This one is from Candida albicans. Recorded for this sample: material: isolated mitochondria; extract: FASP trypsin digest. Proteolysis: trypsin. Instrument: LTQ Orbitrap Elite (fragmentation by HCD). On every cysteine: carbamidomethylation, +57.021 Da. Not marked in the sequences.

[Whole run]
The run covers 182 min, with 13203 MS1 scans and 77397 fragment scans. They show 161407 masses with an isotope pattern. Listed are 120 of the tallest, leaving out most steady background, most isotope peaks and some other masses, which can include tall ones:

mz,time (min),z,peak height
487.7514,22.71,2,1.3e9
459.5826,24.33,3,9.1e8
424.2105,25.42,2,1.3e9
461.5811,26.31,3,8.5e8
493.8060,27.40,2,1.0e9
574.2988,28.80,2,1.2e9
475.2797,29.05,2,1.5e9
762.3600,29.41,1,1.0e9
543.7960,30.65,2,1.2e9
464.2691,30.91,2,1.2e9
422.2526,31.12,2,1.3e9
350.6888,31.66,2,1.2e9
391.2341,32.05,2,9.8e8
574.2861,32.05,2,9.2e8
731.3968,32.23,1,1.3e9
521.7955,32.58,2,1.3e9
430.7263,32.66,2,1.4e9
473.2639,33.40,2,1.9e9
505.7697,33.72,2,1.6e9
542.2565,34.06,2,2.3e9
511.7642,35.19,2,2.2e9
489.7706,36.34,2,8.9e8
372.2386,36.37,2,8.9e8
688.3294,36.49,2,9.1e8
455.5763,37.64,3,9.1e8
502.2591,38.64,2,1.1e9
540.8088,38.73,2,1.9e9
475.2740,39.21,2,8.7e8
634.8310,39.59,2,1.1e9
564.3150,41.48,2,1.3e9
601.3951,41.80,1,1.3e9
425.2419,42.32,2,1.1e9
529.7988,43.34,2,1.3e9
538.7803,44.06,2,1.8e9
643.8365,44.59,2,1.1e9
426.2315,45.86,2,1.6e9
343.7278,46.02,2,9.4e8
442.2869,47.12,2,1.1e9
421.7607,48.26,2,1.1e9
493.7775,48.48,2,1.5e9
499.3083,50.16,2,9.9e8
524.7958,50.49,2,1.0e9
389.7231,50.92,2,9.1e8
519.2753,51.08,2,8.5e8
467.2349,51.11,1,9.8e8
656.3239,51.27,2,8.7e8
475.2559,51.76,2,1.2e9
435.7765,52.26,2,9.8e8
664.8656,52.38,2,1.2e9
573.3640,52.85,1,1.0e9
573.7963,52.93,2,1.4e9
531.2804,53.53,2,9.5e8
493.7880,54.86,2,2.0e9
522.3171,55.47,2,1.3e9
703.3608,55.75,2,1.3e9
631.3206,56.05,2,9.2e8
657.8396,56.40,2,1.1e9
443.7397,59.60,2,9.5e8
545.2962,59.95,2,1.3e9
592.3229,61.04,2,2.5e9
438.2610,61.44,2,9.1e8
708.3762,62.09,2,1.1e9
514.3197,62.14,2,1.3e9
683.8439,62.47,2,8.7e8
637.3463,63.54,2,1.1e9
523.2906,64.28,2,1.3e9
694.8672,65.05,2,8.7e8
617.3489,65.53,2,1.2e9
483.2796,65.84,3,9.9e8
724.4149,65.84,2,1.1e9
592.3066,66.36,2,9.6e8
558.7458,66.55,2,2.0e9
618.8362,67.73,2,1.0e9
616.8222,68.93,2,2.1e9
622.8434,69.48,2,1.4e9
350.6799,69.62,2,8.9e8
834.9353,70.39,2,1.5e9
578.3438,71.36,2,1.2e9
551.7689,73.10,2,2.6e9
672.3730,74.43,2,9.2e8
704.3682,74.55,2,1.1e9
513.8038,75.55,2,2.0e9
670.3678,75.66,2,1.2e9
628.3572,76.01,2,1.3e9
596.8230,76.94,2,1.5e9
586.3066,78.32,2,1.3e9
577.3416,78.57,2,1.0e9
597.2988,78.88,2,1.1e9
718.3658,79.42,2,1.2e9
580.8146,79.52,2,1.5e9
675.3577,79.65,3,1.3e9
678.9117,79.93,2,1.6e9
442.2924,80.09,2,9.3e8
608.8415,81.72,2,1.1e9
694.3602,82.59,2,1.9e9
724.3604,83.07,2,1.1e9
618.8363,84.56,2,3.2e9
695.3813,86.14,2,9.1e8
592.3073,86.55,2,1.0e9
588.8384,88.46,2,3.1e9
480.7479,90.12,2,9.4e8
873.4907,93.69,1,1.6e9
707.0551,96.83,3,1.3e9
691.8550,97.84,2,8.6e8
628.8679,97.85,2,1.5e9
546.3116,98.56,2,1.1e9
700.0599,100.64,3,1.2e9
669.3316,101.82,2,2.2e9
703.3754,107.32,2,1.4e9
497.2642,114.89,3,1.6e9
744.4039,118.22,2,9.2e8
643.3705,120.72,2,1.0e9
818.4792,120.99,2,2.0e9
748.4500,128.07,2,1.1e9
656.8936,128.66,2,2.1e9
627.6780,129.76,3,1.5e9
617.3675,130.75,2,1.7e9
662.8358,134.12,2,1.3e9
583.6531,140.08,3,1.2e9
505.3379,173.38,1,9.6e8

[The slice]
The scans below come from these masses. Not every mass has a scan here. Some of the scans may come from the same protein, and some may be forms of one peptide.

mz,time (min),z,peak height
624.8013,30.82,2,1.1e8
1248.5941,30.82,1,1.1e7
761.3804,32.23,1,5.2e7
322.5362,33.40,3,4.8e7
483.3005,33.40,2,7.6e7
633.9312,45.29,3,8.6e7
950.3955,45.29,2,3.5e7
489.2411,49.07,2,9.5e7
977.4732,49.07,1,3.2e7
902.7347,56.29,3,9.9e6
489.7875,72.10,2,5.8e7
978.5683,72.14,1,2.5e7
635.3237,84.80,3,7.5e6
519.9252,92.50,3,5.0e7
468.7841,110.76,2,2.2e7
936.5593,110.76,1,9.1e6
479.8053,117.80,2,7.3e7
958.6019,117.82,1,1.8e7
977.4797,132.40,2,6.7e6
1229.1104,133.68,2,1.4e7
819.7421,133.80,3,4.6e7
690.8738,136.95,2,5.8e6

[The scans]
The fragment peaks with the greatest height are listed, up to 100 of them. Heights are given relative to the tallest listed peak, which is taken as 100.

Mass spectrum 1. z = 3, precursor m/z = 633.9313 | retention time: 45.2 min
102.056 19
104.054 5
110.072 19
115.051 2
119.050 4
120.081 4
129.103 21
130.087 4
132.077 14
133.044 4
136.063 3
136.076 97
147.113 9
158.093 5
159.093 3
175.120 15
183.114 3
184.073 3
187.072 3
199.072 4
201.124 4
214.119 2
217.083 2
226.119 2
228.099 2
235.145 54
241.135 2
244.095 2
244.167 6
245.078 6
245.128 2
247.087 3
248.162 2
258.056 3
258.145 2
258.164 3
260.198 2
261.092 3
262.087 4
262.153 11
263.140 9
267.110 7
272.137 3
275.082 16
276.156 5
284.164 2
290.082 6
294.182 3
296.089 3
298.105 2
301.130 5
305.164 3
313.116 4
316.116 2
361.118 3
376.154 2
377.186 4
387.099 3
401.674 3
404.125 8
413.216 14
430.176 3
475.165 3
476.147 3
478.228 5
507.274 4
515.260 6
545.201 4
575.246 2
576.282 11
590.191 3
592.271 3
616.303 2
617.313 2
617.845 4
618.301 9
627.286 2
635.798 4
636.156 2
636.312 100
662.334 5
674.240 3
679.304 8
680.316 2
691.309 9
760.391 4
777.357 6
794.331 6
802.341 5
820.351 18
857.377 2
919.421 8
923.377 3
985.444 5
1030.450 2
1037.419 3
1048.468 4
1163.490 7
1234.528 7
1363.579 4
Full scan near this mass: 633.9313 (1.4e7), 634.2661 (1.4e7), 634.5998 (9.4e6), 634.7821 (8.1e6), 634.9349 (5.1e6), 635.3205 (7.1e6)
Annotated peaks: 102.06 [immonium E], 110.07 [immonium H], 129.10 [y1-H2O], 130.09 [y1-NH3], 133.04 [immonium C(cam)], 136.08 [immonium Y], 147.11 [y1], 235.15 [a2], 245.13 [b2-H2O], 258.15 [y2-H2O], 263.14 [b2], 276.16 [y2], 298.11 [EAD-H2O internal], 316.12 [EAD internal], 361.12 [CEA internal], 377.19 [b3], 401.67 [y6-H2O(2+)], 404.13 [NCE internal], 413.22 [y3], 430.18 [YHE internal], 475.17 [NCEA internal], 476.15 [CEAD internal], 545.20 [EDYH internal], 576.28 [y4], 691.31 [y5], 802.34 [y6-H2O], 820.35 [y6], 919.42 [y7], 1030.45 [y8-H2O], 1048.47 [y8], 1163.49 [y9], 1234.53 [y10], 1363.58 [y11]
Rank 1: YVNCEADEVEDYHEK
Posterior probability: 0.99
Source protein: Large ribosomal subunit protein uL29m (MRPL4, Q59RP7)

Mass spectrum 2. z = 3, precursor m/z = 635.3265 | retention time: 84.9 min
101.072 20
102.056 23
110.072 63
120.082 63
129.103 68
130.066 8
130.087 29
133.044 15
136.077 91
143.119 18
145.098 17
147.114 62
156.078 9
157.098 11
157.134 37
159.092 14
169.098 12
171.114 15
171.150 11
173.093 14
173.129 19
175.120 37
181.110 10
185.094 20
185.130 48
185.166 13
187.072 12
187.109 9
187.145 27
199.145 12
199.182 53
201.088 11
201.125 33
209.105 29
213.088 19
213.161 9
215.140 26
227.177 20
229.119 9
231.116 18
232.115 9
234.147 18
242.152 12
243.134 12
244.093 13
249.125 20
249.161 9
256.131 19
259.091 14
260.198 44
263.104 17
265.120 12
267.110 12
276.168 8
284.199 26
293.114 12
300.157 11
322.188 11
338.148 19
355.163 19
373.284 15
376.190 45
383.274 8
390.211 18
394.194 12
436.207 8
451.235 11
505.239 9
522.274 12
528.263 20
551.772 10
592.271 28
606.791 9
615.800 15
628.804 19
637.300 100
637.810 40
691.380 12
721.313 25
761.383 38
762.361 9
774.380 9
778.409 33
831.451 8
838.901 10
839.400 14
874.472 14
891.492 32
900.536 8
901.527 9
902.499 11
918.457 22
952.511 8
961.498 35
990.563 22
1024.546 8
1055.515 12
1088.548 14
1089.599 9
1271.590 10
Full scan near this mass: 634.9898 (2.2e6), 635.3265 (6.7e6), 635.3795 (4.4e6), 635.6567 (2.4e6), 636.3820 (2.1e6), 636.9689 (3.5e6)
Annotated peaks: 102.06 [immonium E], 110.07 [immonium H], 136.08 [immonium Y], 175.12 [y1], 199.18 [a2], 227.18 [b2], 276.17 [y2], 528.26 [y9(2+)], 762.36 [y6], 774.38 [y13(2+)], 838.90 [y14(2+)], 839.40 [y14(2+)+i], 918.46 [y8], 1055.52 [y9], 1271.59 [y11]
Rank 1: IIEYISEHGVEDEITR picked at isotope +1
Posterior probability: 0.75
Source protein: Goa1p (GOA1, Q5A672), if the peptide is right

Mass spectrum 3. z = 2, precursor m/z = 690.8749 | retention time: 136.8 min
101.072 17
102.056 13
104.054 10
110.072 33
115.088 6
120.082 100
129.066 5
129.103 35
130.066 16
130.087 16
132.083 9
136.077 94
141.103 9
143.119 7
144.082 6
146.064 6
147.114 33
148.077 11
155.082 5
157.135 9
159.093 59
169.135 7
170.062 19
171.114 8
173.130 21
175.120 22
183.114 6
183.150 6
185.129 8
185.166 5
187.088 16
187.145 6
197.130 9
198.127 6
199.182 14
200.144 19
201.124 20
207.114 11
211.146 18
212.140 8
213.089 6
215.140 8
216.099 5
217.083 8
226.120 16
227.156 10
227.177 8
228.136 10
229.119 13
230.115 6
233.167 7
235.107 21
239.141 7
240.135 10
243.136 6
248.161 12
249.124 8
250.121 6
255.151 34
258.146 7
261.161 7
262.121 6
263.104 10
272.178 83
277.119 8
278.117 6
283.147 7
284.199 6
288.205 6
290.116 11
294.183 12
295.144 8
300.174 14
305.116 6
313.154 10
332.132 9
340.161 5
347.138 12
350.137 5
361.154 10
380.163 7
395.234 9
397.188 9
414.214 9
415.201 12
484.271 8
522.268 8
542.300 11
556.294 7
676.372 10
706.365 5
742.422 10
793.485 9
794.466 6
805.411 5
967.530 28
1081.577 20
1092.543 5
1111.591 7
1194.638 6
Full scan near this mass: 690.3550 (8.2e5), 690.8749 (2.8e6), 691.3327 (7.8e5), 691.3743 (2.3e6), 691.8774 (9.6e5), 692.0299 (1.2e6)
Annotated peaks: 101.07 [immonium Q], 120.08 [immonium F], 129.10 [y1-H2O], 130.09 [y1-NH3], 147.11 [y1], 159.09 [immonium W], 248.16 [y2], 272.18 [a2], 295.14 [PQS-H2O internal], 300.17 [b2], 313.15 [PQS internal], 340.16 [NPQ internal], 395.23 [y3], 397.19 [b3-NH3], 414.21 [b3], 484.27 [y8(2+)], 542.30 [y4], 742.42 [y6], 967.53 [y8], 1081.58 [y9], 1194.64 [y10]
Rank 1: WINPQSLFFTK
Posterior probability: 0.99
Source protein: Goa1p (GOA1, Q5A672)

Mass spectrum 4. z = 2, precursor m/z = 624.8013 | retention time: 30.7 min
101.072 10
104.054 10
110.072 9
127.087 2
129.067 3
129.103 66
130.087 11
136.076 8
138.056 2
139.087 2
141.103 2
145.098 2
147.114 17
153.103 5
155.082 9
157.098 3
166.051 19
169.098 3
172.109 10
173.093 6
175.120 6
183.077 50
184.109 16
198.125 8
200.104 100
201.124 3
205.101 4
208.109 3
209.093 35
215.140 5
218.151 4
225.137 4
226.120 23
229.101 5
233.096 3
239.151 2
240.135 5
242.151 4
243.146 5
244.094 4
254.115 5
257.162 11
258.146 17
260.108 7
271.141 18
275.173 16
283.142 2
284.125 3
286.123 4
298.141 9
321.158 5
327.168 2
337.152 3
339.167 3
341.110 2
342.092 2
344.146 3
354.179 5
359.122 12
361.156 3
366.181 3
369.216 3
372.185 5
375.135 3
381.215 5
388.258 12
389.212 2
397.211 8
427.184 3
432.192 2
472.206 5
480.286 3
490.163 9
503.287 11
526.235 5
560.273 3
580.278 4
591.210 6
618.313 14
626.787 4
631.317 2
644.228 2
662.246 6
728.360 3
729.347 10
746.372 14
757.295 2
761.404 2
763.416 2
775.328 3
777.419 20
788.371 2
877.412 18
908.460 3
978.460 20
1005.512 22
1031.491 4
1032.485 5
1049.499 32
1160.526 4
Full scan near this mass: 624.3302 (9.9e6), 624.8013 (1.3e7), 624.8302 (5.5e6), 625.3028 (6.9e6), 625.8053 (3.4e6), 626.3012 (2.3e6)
Annotated peaks: 101.07 [immonium Q], 104.05 [immonium M], 129.10 [y1-H2O], 130.09 [y1-NH3], 145.10 [AT-CO internal], 147.11 [y1], 155.08 [AT-H2O internal], 172.11 [a2], 173.09 [AT internal], 183.08 [b2-NH3], 200.10 [b2], 205.10 [TM-CO internal], 233.10 [TM internal], 242.15 [IQ internal], 243.15 [a3], 244.09 [QD internal], 254.12 [b3-NH3], 257.16 [y2-H2O], 258.15 [y2-NH3], 260.11 [MQ internal], 271.14 [b3], 275.17 [y2], 344.15 [DDI internal], 354.18 [b4-H2O], 359.12 [QDD internal], 361.16 [TMQ internal], 375.14 [MQD internal], 388.26 [y3], 432.19 [QATM internal], 472.21 [QDDI internal], 490.16 [MQDD internal], 503.29 [y4], 580.28 [y10-H2O(2+)], 618.31 [y5], 728.36 [y6-H2O], 729.35 [y6-NH3], 746.37 [y6], 877.41 [y7], 978.46 [y8], 1031.49 [y9-H2O], 1049.50 [y9], 1160.53 [y10-NH3]
Rank 1: AQATMQDDIQK
Posterior probability: 0.99
Source protein: Large ribosomal subunit protein uL29m (MRPL4, Q59RP7)

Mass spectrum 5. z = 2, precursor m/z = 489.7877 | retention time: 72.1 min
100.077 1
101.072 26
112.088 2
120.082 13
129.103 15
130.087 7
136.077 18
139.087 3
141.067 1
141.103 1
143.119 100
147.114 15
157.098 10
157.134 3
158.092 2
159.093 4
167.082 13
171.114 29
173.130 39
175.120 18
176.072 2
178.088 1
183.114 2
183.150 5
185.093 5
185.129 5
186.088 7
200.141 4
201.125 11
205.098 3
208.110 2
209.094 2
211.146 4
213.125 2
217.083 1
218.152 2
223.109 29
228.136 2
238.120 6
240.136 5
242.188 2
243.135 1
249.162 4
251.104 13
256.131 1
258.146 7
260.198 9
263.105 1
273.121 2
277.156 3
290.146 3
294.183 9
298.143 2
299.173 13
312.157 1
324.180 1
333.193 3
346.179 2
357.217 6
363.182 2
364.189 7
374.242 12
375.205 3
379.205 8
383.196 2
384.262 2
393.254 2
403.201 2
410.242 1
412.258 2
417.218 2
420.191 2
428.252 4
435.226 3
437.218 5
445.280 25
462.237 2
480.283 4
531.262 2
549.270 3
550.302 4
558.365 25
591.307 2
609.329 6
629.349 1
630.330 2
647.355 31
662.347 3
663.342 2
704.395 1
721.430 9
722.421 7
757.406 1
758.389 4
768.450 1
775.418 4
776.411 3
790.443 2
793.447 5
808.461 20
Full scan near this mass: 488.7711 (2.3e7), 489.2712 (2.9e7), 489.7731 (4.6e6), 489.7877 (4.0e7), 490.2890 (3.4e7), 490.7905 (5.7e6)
Annotated peaks: 129.10 [y1-H2O], 130.09 [y1-NH3], 136.08 [immonium Y], 143.12 [a2], 147.11 [y1], 157.13 [IA-CO internal], 158.09 [AN-CO internal], 171.11 [b2], 185.13 [IA internal], 186.09 [AN internal], 200.14 [NL-CO internal], 223.11 [SY-CO internal], 228.14 [NL internal], 240.14 [b3-H2O], 242.19 [y2-H2O], 249.16 [YI-CO internal], 251.10 [SY internal], 258.15 [b3], 260.20 [y2], 277.16 [YI internal], 299.17 [IAN internal], 346.18 [LSY-H2O internal], 357.22 [y3-NH3], 364.19 [LSY internal], 374.24 [y3], 403.20 [b4-H2O], 412.26 [IANL internal], 428.25 [y4-NH3], 435.23 [SYIA internal], 445.28 [y4], 462.24 [YIAN internal], 558.37 [y5], 704.40 [y6-NH3], 721.43 [y6], 808.46 [y7]
Rank 1: GLSYIANLK
Posterior probability: 0.99
Source protein: Large ribosomal subunit protein uL29m (MRPL4, Q59RP7)
Likely also present: SLQPLFDR (2+, m/z 488.27): 175.12 [y1], 201.13 [b2], 290.15 [y2], 437.22 [y3], 550.30 [y4], 647.36 [y5], 775.42 [y6]

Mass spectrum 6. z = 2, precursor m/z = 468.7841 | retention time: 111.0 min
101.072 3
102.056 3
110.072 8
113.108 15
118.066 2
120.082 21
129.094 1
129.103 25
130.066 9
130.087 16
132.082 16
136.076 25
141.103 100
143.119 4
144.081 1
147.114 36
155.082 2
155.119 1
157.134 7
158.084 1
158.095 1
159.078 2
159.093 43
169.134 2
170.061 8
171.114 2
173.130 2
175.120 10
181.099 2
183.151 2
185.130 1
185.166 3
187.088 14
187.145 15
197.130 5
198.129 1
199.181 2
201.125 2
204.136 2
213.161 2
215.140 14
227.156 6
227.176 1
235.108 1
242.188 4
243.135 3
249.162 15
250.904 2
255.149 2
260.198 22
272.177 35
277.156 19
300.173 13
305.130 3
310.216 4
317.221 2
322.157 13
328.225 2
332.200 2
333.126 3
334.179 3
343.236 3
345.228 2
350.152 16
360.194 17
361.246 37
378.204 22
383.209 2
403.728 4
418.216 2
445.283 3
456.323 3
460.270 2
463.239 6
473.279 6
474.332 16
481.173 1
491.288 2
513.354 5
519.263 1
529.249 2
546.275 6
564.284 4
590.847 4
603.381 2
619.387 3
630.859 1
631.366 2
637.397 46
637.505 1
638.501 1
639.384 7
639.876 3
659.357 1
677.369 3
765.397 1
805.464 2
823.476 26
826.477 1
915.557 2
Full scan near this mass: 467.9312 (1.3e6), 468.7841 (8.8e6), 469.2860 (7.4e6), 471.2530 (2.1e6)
Annotated peaks: 129.10 [y1-H2O], 130.09 [y1-NH3], 136.08 [immonium Y], 147.11 [y1], 159.09 [immonium W], 187.15 [LT-CO internal], 197.13 [LT-H2O internal], 215.14 [LT internal], 242.19 [y2-H2O], 249.16 [YL-CO internal], 260.20 [y2], 272.18 [a2], 277.16 [YL internal], 300.17 [b2], 310.22 [LTL-H2O internal], 322.16 [WY-CO internal], 328.23 [LTL internal], 343.24 [y3-H2O], 350.15 [WY internal], 360.19 [YLT-H2O internal], 361.25 [y3], 378.20 [YLT internal], 403.73 [y6-NH3(2+)], 456.32 [y4-H2O], 460.27 [p-NH3(2+)], 463.24 [b3], 474.33 [y4], 491.29 [YLTL internal], 564.28 [WYLT internal], 619.39 [y5-H2O], 637.40 [y5], 659.36 [b5-H2O], 677.37 [b5], 805.46 [y6-H2O], 823.48 [y6]
Rank 1: IWYLTLK
Posterior probability: 0.99
Source protein: Large ribosomal subunit protein uL29m (MRPL4, Q59RP7)

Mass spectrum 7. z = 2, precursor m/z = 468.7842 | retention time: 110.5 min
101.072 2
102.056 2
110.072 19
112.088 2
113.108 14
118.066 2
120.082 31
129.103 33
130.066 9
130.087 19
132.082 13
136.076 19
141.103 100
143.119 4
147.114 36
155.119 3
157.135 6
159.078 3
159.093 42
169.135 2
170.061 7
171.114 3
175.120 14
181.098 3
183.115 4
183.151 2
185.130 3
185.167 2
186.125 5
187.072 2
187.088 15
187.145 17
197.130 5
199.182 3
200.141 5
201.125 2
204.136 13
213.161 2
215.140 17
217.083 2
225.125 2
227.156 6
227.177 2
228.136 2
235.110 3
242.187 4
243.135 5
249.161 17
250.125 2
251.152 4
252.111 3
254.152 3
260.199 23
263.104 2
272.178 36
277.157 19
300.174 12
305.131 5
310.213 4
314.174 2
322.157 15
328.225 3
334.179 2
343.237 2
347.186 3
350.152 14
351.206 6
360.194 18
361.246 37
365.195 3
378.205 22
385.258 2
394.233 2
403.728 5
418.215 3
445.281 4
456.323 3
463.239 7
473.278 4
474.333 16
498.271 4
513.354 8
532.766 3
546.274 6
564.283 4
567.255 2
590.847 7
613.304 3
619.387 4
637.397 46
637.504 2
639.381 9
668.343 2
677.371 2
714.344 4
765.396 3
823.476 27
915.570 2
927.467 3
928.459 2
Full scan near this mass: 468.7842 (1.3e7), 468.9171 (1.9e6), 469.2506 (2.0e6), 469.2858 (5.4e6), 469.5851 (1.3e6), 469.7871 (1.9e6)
The same precursor as scan 6. The peaks in common include scan 6's b3, b5, y1, y2, y3, y4, y5 and y6.
Annotated peaks: 129.10 [y1-H2O], 130.09 [y1-NH3], 136.08 [immonium Y], 147.11 [y1], 159.09 [immonium W], 242.19 [y2-H2O], 260.20 [y2], 272.18 [a2], 300.17 [b2], 310.21 [LTL-H2O internal], 328.23 [LTL internal], 343.24 [y3-H2O], 360.19 [YLT-H2O internal], 361.25 [y3], 378.21 [YLT internal], 403.73 [y6-NH3(2+)], 456.32 [y4-H2O], 463.24 [b3], 474.33 [y4], 564.28 [WYLT internal], 619.39 [y5-H2O], 637.40 [y5], 677.37 [b5], 823.48 [y6]
Rank 1: IWYLTLK
Posterior probability: 0.99
Source protein: Large ribosomal subunit protein uL29m (MRPL4, Q59RP7)
Likely also present: INLHNVTDFFGK (3+, m/z 468.92): 204.14 [y2], 228.14 [b2], 351.21 [y3], 498.27 [y4], 613.30 [y5], 927.47 [y8]

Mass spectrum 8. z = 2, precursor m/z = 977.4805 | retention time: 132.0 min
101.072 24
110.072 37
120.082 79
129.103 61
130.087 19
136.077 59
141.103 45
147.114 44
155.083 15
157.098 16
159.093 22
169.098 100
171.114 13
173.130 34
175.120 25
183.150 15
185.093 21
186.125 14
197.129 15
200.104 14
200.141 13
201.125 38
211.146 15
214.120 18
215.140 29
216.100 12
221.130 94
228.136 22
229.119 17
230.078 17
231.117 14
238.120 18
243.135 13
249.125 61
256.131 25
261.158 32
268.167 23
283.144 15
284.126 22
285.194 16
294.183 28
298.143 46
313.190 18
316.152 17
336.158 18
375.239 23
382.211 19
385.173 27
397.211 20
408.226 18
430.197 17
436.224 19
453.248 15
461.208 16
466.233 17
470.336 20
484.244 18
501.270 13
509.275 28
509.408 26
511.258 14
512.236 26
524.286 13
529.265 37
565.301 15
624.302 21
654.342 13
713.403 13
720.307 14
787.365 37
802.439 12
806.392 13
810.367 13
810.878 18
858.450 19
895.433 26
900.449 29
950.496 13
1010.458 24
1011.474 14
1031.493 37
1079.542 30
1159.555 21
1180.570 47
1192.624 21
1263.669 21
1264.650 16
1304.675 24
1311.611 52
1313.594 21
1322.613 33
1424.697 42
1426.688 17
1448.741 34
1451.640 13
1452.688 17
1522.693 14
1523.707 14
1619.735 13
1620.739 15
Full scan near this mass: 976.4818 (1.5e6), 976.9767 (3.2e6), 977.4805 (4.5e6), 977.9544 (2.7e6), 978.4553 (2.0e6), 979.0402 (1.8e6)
Annotated peaks: 101.07 [immonium Q], 136.08 [immonium Y], 173.13 [a2], 175.12 [y1], 201.13 [b2], 298.14 [b3-H2O], 316.15 [b3], 375.24 [y3], 430.20 [b4], 501.27 [a5], 511.26 [b5-H2O], 512.24 [b5-NH3], 529.27 [b5], 895.43 [y7], 1010.46 [y8], 1180.57 [y10], 1311.61 [y11], 1424.70 [y12]
Rank 1: SLDNVIMGIDNQYDSLR picked at isotope +1
Posterior probability: 0.99
Source protein: Goa1p (GOA1, Q5A672)

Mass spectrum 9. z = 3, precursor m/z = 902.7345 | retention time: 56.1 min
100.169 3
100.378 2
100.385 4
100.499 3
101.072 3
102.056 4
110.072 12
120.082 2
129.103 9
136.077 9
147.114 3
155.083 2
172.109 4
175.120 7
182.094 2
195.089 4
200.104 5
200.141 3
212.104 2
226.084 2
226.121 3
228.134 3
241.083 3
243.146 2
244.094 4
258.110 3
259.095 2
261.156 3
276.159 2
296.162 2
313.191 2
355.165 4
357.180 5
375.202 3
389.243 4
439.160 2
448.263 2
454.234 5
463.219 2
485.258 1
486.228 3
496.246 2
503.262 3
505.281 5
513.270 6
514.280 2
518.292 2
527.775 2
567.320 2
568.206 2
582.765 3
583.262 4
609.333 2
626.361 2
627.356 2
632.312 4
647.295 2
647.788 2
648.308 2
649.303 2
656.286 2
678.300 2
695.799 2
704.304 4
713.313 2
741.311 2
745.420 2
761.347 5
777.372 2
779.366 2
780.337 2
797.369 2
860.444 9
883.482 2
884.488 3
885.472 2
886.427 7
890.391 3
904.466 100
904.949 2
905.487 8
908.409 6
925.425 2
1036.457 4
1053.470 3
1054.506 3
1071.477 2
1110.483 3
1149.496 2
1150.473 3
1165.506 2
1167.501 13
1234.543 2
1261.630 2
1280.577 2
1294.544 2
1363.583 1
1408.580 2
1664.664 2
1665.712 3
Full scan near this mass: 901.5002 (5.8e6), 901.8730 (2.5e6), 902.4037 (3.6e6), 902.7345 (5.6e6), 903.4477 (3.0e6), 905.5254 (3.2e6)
Annotated peaks: 101.07 [a1], 102.06 [immonium E], 110.07 [immonium H], 136.08 [immonium Y], 172.11 [a2], 182.09 [b2-H2O], 200.10 [b2], 228.13 [IGG internal], 243.15 [y2-H2O], 261.16 [y2], 296.16 [b3-NH3], 313.19 [b3], 357.18 [ENI internal], 375.20 [y3], 463.22 [b8(2+)], 486.23 [y4-NH3], 503.26 [y4], 582.77 [b10-H2O(2+)], 583.26 [b10-NH3(2+)], 632.31 [y5], 648.31 [b6-H2O], 649.30 [b6-NH3], 656.29 [b11(2+)], 704.30 [b12-H2O(2+)], 713.31 [b12(2+)], 761.35 [y6], 779.37 [b7-H2O], 780.34 [b7-NH3], 797.37 [b7], 890.39 [y7], 908.41 [b16(2+)], 925.43 [b8], 1036.46 [b9-NH3], 1110.48 [y9], 1149.50 [y10-H2O], 1150.47 [y10-NH3], 1165.51 [b10-NH3], 1167.50 [y10], 1280.58 [y11], 1294.54 [b11-NH3], 1408.58 [b12-NH3]
Rank 1: QAIESHMQQEENIGGYEEEQNKN picked at isotope +1
Posterior probability: 0.99
Source protein: Large ribosomal subunit protein uL29m (MRPL4, Q59RP7)

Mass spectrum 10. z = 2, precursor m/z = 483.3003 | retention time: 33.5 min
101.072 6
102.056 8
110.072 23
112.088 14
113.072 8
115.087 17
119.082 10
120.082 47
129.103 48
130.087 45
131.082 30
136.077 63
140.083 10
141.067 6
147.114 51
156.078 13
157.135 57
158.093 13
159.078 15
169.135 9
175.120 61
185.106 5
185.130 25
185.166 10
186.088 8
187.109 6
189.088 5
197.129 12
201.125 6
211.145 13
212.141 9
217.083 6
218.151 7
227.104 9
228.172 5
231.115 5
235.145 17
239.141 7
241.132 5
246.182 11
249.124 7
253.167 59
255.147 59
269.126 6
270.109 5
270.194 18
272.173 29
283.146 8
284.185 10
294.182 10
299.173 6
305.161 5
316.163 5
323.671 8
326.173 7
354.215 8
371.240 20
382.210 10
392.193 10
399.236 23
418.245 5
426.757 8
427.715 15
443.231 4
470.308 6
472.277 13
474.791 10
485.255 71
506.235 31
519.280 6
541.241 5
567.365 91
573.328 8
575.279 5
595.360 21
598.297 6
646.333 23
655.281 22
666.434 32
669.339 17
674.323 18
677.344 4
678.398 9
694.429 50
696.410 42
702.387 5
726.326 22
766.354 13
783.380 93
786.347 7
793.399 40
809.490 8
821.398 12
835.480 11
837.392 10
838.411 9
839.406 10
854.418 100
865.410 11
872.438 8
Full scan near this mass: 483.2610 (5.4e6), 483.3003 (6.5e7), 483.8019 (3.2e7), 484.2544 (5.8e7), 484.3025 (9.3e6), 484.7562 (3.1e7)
Annotated peaks: 102.06 [immonium E], 112.09 [immonium R-NH3], 158.09 [y1-NH3], 175.12 [y1], 253.17 [b2-NH3], 255.15 [y2-NH3], 270.19 [b2], 272.17 [y2], 284.19 [y5(2+)], 326.17 [EPV internal], 354.22 [y3-NH3], 371.24 [y3], 382.21 [b3-NH3], 399.24 [b3], 418.25 [y7-NH3(2+)], 426.76 [y7(2+)], 470.31 [y4], 474.79 [p-NH3(2+)], 567.37 [y5], 595.36 [b5], 666.43 [a6], 678.40 [y6-H2O], 694.43 [b6], 696.41 [y6], 835.48 [y7-NH3]
Rank 1: LREPVVPR
Posterior probability: 0.99
Source protein: Large ribosomal subunit protein uL29m (MRPL4, Q59RP7)

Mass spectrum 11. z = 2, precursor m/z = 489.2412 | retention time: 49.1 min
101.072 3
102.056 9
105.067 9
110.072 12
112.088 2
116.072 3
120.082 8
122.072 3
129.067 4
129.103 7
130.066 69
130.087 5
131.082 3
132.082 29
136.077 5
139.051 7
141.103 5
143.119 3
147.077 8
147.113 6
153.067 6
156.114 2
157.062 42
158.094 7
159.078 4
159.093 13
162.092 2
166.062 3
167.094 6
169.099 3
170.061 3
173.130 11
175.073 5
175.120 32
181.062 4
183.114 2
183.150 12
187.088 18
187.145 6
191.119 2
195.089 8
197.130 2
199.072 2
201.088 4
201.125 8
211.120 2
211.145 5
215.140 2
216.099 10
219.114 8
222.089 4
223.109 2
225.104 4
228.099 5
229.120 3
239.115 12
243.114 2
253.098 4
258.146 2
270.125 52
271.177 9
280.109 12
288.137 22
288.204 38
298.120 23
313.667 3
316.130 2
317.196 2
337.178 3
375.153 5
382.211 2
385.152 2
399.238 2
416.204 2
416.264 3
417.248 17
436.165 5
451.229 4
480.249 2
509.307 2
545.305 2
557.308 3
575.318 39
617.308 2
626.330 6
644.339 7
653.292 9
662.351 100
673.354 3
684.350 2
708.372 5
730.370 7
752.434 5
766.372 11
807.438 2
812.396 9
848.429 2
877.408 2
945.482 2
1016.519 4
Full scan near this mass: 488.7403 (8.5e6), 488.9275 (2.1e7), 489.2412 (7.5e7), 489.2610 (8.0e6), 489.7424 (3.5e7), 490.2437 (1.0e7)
Annotated peaks: 102.06 [a1], 112.09 [immonium R-NH3], 158.09 [y1-NH3], 159.09 [immonium W], 175.12 [y1], 271.18 [y2-NH3], 288.14 [a2], 288.20 [y2], 298.12 [b2-H2O], 316.13 [b2], 375.15 [SSAE internal], 385.15 [b3-H2O], 399.24 [y3-H2O], 416.20 [y7-NH3(2+)], 417.25 [y3], 557.31 [y5-H2O], 575.32 [y5], 644.34 [y6-H2O], 662.35 [y6], 848.43 [y7]
Rank 1: EWSSAELR
Posterior probability: 0.99
Source protein: Large ribosomal subunit protein uL29m (MRPL4, Q59RP7)
Likely also present: THPLASGLAHFGEK (3+, m/z 488.93): 147.11 [y1], 239.12 [b2], 480.25 [y4], 617.31 [y5], 945.48 [y9], 1016.52 [y10]

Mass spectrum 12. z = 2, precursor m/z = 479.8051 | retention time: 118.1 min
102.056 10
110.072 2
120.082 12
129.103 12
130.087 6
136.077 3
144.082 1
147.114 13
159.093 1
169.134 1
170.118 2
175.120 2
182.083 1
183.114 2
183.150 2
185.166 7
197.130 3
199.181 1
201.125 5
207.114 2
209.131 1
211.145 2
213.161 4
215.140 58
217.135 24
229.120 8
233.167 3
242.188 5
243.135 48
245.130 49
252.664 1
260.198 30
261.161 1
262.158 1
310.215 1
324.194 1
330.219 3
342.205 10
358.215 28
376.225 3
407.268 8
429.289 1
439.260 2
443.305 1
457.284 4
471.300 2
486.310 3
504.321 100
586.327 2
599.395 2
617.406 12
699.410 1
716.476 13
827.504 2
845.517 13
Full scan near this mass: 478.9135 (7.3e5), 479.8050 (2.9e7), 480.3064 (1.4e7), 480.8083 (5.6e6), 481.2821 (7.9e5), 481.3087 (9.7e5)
Annotated peaks: 102.06 [immonium E], 120.08 [immonium F], 129.10 [y1-H2O], 130.09 [y1-NH3], 147.11 [y1], 183.15 [IP-CO internal], 185.17 [VI-CO internal], 201.13 [EV-CO internal], 211.15 [IP internal], 213.16 [VI internal], 215.14 [a2], 217.14 [PF-CO internal], 229.12 [EV internal], 233.17 [FL-CO internal], 242.19 [y2-H2O], 243.14 [b2], 245.13 [PF internal], 252.66 [y4(2+)], 260.20 [y2], 261.16 [FL internal], 310.22 [VIP internal], 324.19 [b3-H2O], 342.21 [b3], 358.22 [IPF internal], 407.27 [y3], 439.26 [EVIP internal], 457.28 [VIPF internal], 471.30 [IPFL internal], 486.31 [y4-H2O], 504.32 [y4], 617.41 [y5], 699.41 [b6], 716.48 [y6], 827.50 [y7-H2O], 845.52 [y7]
Rank 1: IEVIPFLK
Posterior probability: 0.99
Source protein: Large ribosomal subunit protein uL29m (MRPL4, Q59RP7)

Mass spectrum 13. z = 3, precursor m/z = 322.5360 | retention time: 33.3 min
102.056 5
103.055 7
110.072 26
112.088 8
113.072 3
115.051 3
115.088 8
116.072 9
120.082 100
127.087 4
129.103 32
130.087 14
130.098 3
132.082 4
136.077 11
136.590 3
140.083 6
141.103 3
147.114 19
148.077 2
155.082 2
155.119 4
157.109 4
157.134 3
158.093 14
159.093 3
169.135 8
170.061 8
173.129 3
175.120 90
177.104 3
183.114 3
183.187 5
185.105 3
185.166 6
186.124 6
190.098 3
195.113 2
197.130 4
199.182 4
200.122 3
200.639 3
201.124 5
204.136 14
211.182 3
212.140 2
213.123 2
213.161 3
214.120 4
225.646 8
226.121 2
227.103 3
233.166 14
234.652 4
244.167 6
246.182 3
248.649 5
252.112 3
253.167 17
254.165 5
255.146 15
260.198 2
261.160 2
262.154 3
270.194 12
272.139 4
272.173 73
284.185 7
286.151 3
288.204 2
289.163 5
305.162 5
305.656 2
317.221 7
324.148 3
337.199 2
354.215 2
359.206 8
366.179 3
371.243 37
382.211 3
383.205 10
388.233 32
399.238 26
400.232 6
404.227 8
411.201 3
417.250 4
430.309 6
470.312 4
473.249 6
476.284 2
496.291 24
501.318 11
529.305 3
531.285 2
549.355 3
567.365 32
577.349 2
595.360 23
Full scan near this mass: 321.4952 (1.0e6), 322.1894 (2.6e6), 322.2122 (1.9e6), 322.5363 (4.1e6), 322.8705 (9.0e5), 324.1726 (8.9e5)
The same neutral mass as scan 10, in a different charge state and at about the same time. Shared peaks include scan 10's b3, b5, y1, y2, y3, y4, y5 and y5(2+).
Annotated peaks: 102.06 [immonium E], 112.09 [immonium R-NH3], 127.09 [b2-NH3(2+)], 136.59 [y2(2+)], 157.11 [y1-H2O], 158.09 [y1-NH3], 169.14 [PV-CO internal], 175.12 [y1], 186.12 [y3(2+)], 197.13 [PV internal], 200.12 [b3(2+)], 227.10 [EP internal], 248.65 [b4(2+)], 253.17 [b2-NH3], 255.15 [y2-NH3], 270.19 [b2], 272.17 [y2], 284.19 [y5(2+)], 286.15 [RE internal], 354.22 [y3-NH3], 371.24 [y3], 382.21 [b3-NH3], 383.21 [REP internal], 399.24 [b3], 470.31 [y4], 496.29 [b4], 567.37 [y5], 577.35 [b5-H2O], 595.36 [b5]
Rank 1: LREPVVPR
Posterior probability: 0.99
Source protein: Large ribosomal subunit protein uL29m (MRPL4, Q59RP7)

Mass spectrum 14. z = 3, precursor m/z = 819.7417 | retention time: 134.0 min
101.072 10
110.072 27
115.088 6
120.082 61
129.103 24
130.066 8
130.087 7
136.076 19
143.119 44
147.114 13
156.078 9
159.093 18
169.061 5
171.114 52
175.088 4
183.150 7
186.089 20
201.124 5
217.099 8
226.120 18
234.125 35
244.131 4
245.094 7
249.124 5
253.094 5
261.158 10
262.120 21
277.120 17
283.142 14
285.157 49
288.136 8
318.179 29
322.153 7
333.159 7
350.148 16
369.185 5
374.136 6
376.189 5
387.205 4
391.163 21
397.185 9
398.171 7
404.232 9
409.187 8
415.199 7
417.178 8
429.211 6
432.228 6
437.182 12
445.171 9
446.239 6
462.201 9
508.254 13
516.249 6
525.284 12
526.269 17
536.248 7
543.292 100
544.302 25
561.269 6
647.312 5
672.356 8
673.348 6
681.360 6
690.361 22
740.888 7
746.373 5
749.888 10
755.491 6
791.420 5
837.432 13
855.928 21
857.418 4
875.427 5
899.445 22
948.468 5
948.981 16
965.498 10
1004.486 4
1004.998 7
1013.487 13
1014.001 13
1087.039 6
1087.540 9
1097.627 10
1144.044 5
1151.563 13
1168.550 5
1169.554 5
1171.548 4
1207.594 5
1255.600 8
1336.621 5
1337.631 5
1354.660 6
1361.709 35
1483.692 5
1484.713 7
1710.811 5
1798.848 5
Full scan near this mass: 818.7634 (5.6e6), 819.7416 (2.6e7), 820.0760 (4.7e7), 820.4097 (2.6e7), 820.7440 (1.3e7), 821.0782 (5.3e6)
Annotated peaks: 101.07 [immonium Q], 110.07 [immonium H], 120.08 [immonium F], 129.10 [y1-H2O], 130.09 [y1-NH3], 143.12 [a2], 147.11 [y1], 159.09 [immonium W], 171.11 [b2], 186.09 [AN internal], 226.12 [PQ internal], 234.13 [NF-CO internal], 244.13 [y2-NH3], 249.12 [FE-CO internal], 253.09 [DH internal], 261.16 [y2], 262.12 [NF internal], 277.12 [FE internal], 283.14 [PQG internal], 285.16 [b3], 318.18 [y3], 333.16 [ANF internal], 350.15 [PDH internal], 376.19 [FEV internal], 391.16 [NFE internal], 397.19 [PQGN internal], 404.23 [a4], 415.20 [b4-NH3], 429.21 [y4-NH3], 432.23 [b4], 437.18 [SPDH internal], 446.24 [y4], 462.20 [ANFE internal], 525.28 [PLWQ internal], 526.27 [y5-NH3], 543.29 [y5], 561.27 [b5], 672.36 [PLWQF internal], 681.36 [y11(2+)], 690.36 [y6], 749.89 [y12(2+)], 837.43 [y7], 855.93 [y14(2+)], 875.43 [b15-H2O(2+)], 899.45 [y15(2+)], 948.47 [y8-NH3], 948.98 [y16(2+)], 965.50 [y8], 1087.04 [y18(2+)], 1087.54 [y18(2+)+i], 1151.56 [y9], 1361.71 [y11]
Rank 1: VANFEVSPDHPLWQFFPQGNK
Posterior probability: 0.99
Source protein: Large ribosomal subunit protein uL29m (MRPL4, Q59RP7)

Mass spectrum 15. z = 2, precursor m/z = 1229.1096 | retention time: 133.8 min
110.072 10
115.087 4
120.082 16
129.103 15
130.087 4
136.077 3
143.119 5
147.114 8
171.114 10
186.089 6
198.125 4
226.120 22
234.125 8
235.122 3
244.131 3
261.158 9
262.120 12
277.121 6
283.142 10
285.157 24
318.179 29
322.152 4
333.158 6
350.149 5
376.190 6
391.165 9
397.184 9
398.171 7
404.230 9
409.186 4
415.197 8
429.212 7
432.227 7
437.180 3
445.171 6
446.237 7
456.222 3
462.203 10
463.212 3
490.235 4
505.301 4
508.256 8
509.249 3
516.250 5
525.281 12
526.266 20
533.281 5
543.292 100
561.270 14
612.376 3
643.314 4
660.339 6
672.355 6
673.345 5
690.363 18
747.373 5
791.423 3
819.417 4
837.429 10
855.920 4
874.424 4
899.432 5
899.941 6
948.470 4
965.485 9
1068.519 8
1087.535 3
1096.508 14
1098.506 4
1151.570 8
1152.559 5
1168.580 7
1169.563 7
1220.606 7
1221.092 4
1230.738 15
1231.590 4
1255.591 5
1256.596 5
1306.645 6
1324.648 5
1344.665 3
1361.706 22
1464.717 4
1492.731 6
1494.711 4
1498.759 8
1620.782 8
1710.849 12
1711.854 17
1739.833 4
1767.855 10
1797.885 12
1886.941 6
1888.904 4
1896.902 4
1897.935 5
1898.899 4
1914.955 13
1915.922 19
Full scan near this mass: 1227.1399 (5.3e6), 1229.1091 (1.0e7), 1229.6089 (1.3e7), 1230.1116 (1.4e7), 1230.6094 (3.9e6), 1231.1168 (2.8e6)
The same neutral mass as scan 14, at another charge and at about the same time. Shared peaks include scan 14's y4, y5, y6, y7, y8, y9, y11 and y14(2+).
Annotated peaks: 110.07 [immonium H], 120.08 [immonium F], 129.10 [y1-H2O], 130.09 [y1-NH3], 143.12 [a2], 147.11 [y1], 171.11 [b2], 186.09 [AN internal], 198.13 [PQ-CO internal], 226.12 [PQ internal], 234.13 [NF-CO internal], 235.12 [HP internal], 244.13 [y2-NH3], 261.16 [y2], 262.12 [NF internal], 277.12 [FE internal], 283.14 [PQG internal], 285.16 [b3], 318.18 [y3], 333.16 [ANF internal], 350.15 [PDH internal], 376.19 [FEV internal], 391.17 [NFE internal], 397.18 [PQGN internal], 404.23 [a4], 415.20 [b4-NH3], 429.21 [y4-NH3], 432.23 [b4], 437.18 [SPDH internal], 446.24 [y4], 462.20 [ANFE internal], 490.24 [NFEV internal], 525.28 [PLWQ internal], 526.27 [y5-NH3], 543.29 [y5], 561.27 [b5], 643.31 [b6-NH3], 660.34 [b6], 672.36 [PLWQF internal], 690.36 [y6], 747.37 [b7], 837.43 [y7], 855.92 [y14(2+)], 948.47 [y8-NH3], 965.49 [y8], 1068.52 [a10], 1096.51 [b10], 1151.57 [y9], 1220.61 [p-NH3(2+)], 1306.65 [b12], 1344.67 [y11-NH3], 1361.71 [y11], 1492.73 [b13], 1498.76 [y12], 1620.78 [b14], 1710.85 [y14], 1711.85 [y14+i], 1767.86 [b15], 1797.89 [y15], 1896.90 [b16-H2O]
Rank 1: VANFEVSPDHPLWQFFPQGNK
Posterior probability: 0.99
Source protein: Large ribosomal subunit protein uL29m (MRPL4, Q59RP7)

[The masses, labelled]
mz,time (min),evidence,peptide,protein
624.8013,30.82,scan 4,AQATMQDDIQK,MRPL4
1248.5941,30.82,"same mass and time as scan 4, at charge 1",AQATMQDDIQK,MRPL4
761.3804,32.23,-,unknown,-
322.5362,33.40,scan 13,LREPVVPR,MRPL4
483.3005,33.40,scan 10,LREPVVPR,MRPL4
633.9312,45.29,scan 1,YVNCEADEVEDYHEK,MRPL4
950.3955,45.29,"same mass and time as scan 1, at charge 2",YVNCEADEVEDYHEK,MRPL4
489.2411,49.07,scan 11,EWSSAELR,MRPL4
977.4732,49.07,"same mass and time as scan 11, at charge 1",EWSSAELR,MRPL4
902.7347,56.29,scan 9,QAIESHMQQEENIGGYEEEQNKN picked at isotope +1,MRPL4
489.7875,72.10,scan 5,GLSYIANLK,MRPL4
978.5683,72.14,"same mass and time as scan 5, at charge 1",GLSYIANLK,MRPL4
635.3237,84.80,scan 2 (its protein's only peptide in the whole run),IIEYISEHGVEDEITR picked at isotope +1 (uncertain),"GOA1, if the peptide is right (rests on one peptide)"
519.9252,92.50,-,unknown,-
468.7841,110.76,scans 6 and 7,IWYLTLK,MRPL4
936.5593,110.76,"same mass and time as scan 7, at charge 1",IWYLTLK,MRPL4
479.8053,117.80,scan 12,IEVIPFLK,MRPL4
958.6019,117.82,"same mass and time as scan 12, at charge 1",IEVIPFLK,MRPL4
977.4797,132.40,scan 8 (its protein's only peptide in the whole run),SLDNVIMGIDNQYDSLR picked at isotope +1,GOA1 (rests on one peptide)
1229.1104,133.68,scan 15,VANFEVSPDHPLWQFFPQGNK,MRPL4
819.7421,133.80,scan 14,VANFEVSPDHPLWQFFPQGNK,MRPL4
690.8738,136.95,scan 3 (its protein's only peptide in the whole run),WINPQSLFFTK,GOA1 (rests on one peptide)

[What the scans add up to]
- Scans 1, 4, 5, 6, 7, 9, 10, 11, 12, 13, 14 and 15: 9 peptides of Large ribosomal subunit protein uL29m (MRPL4, Q59RP7). These scans cover residues 33-61, 78-85, 95-101, 152-162, 171-185, 218-226 and 279-309 of its 309 residues.
- Scans 3 and 8: 2 peptides of Goa1p (GOA1, Q5A672). These scans cover residues 116-132 and 247-257 of its 278 residues. Scan 2 may belong here too.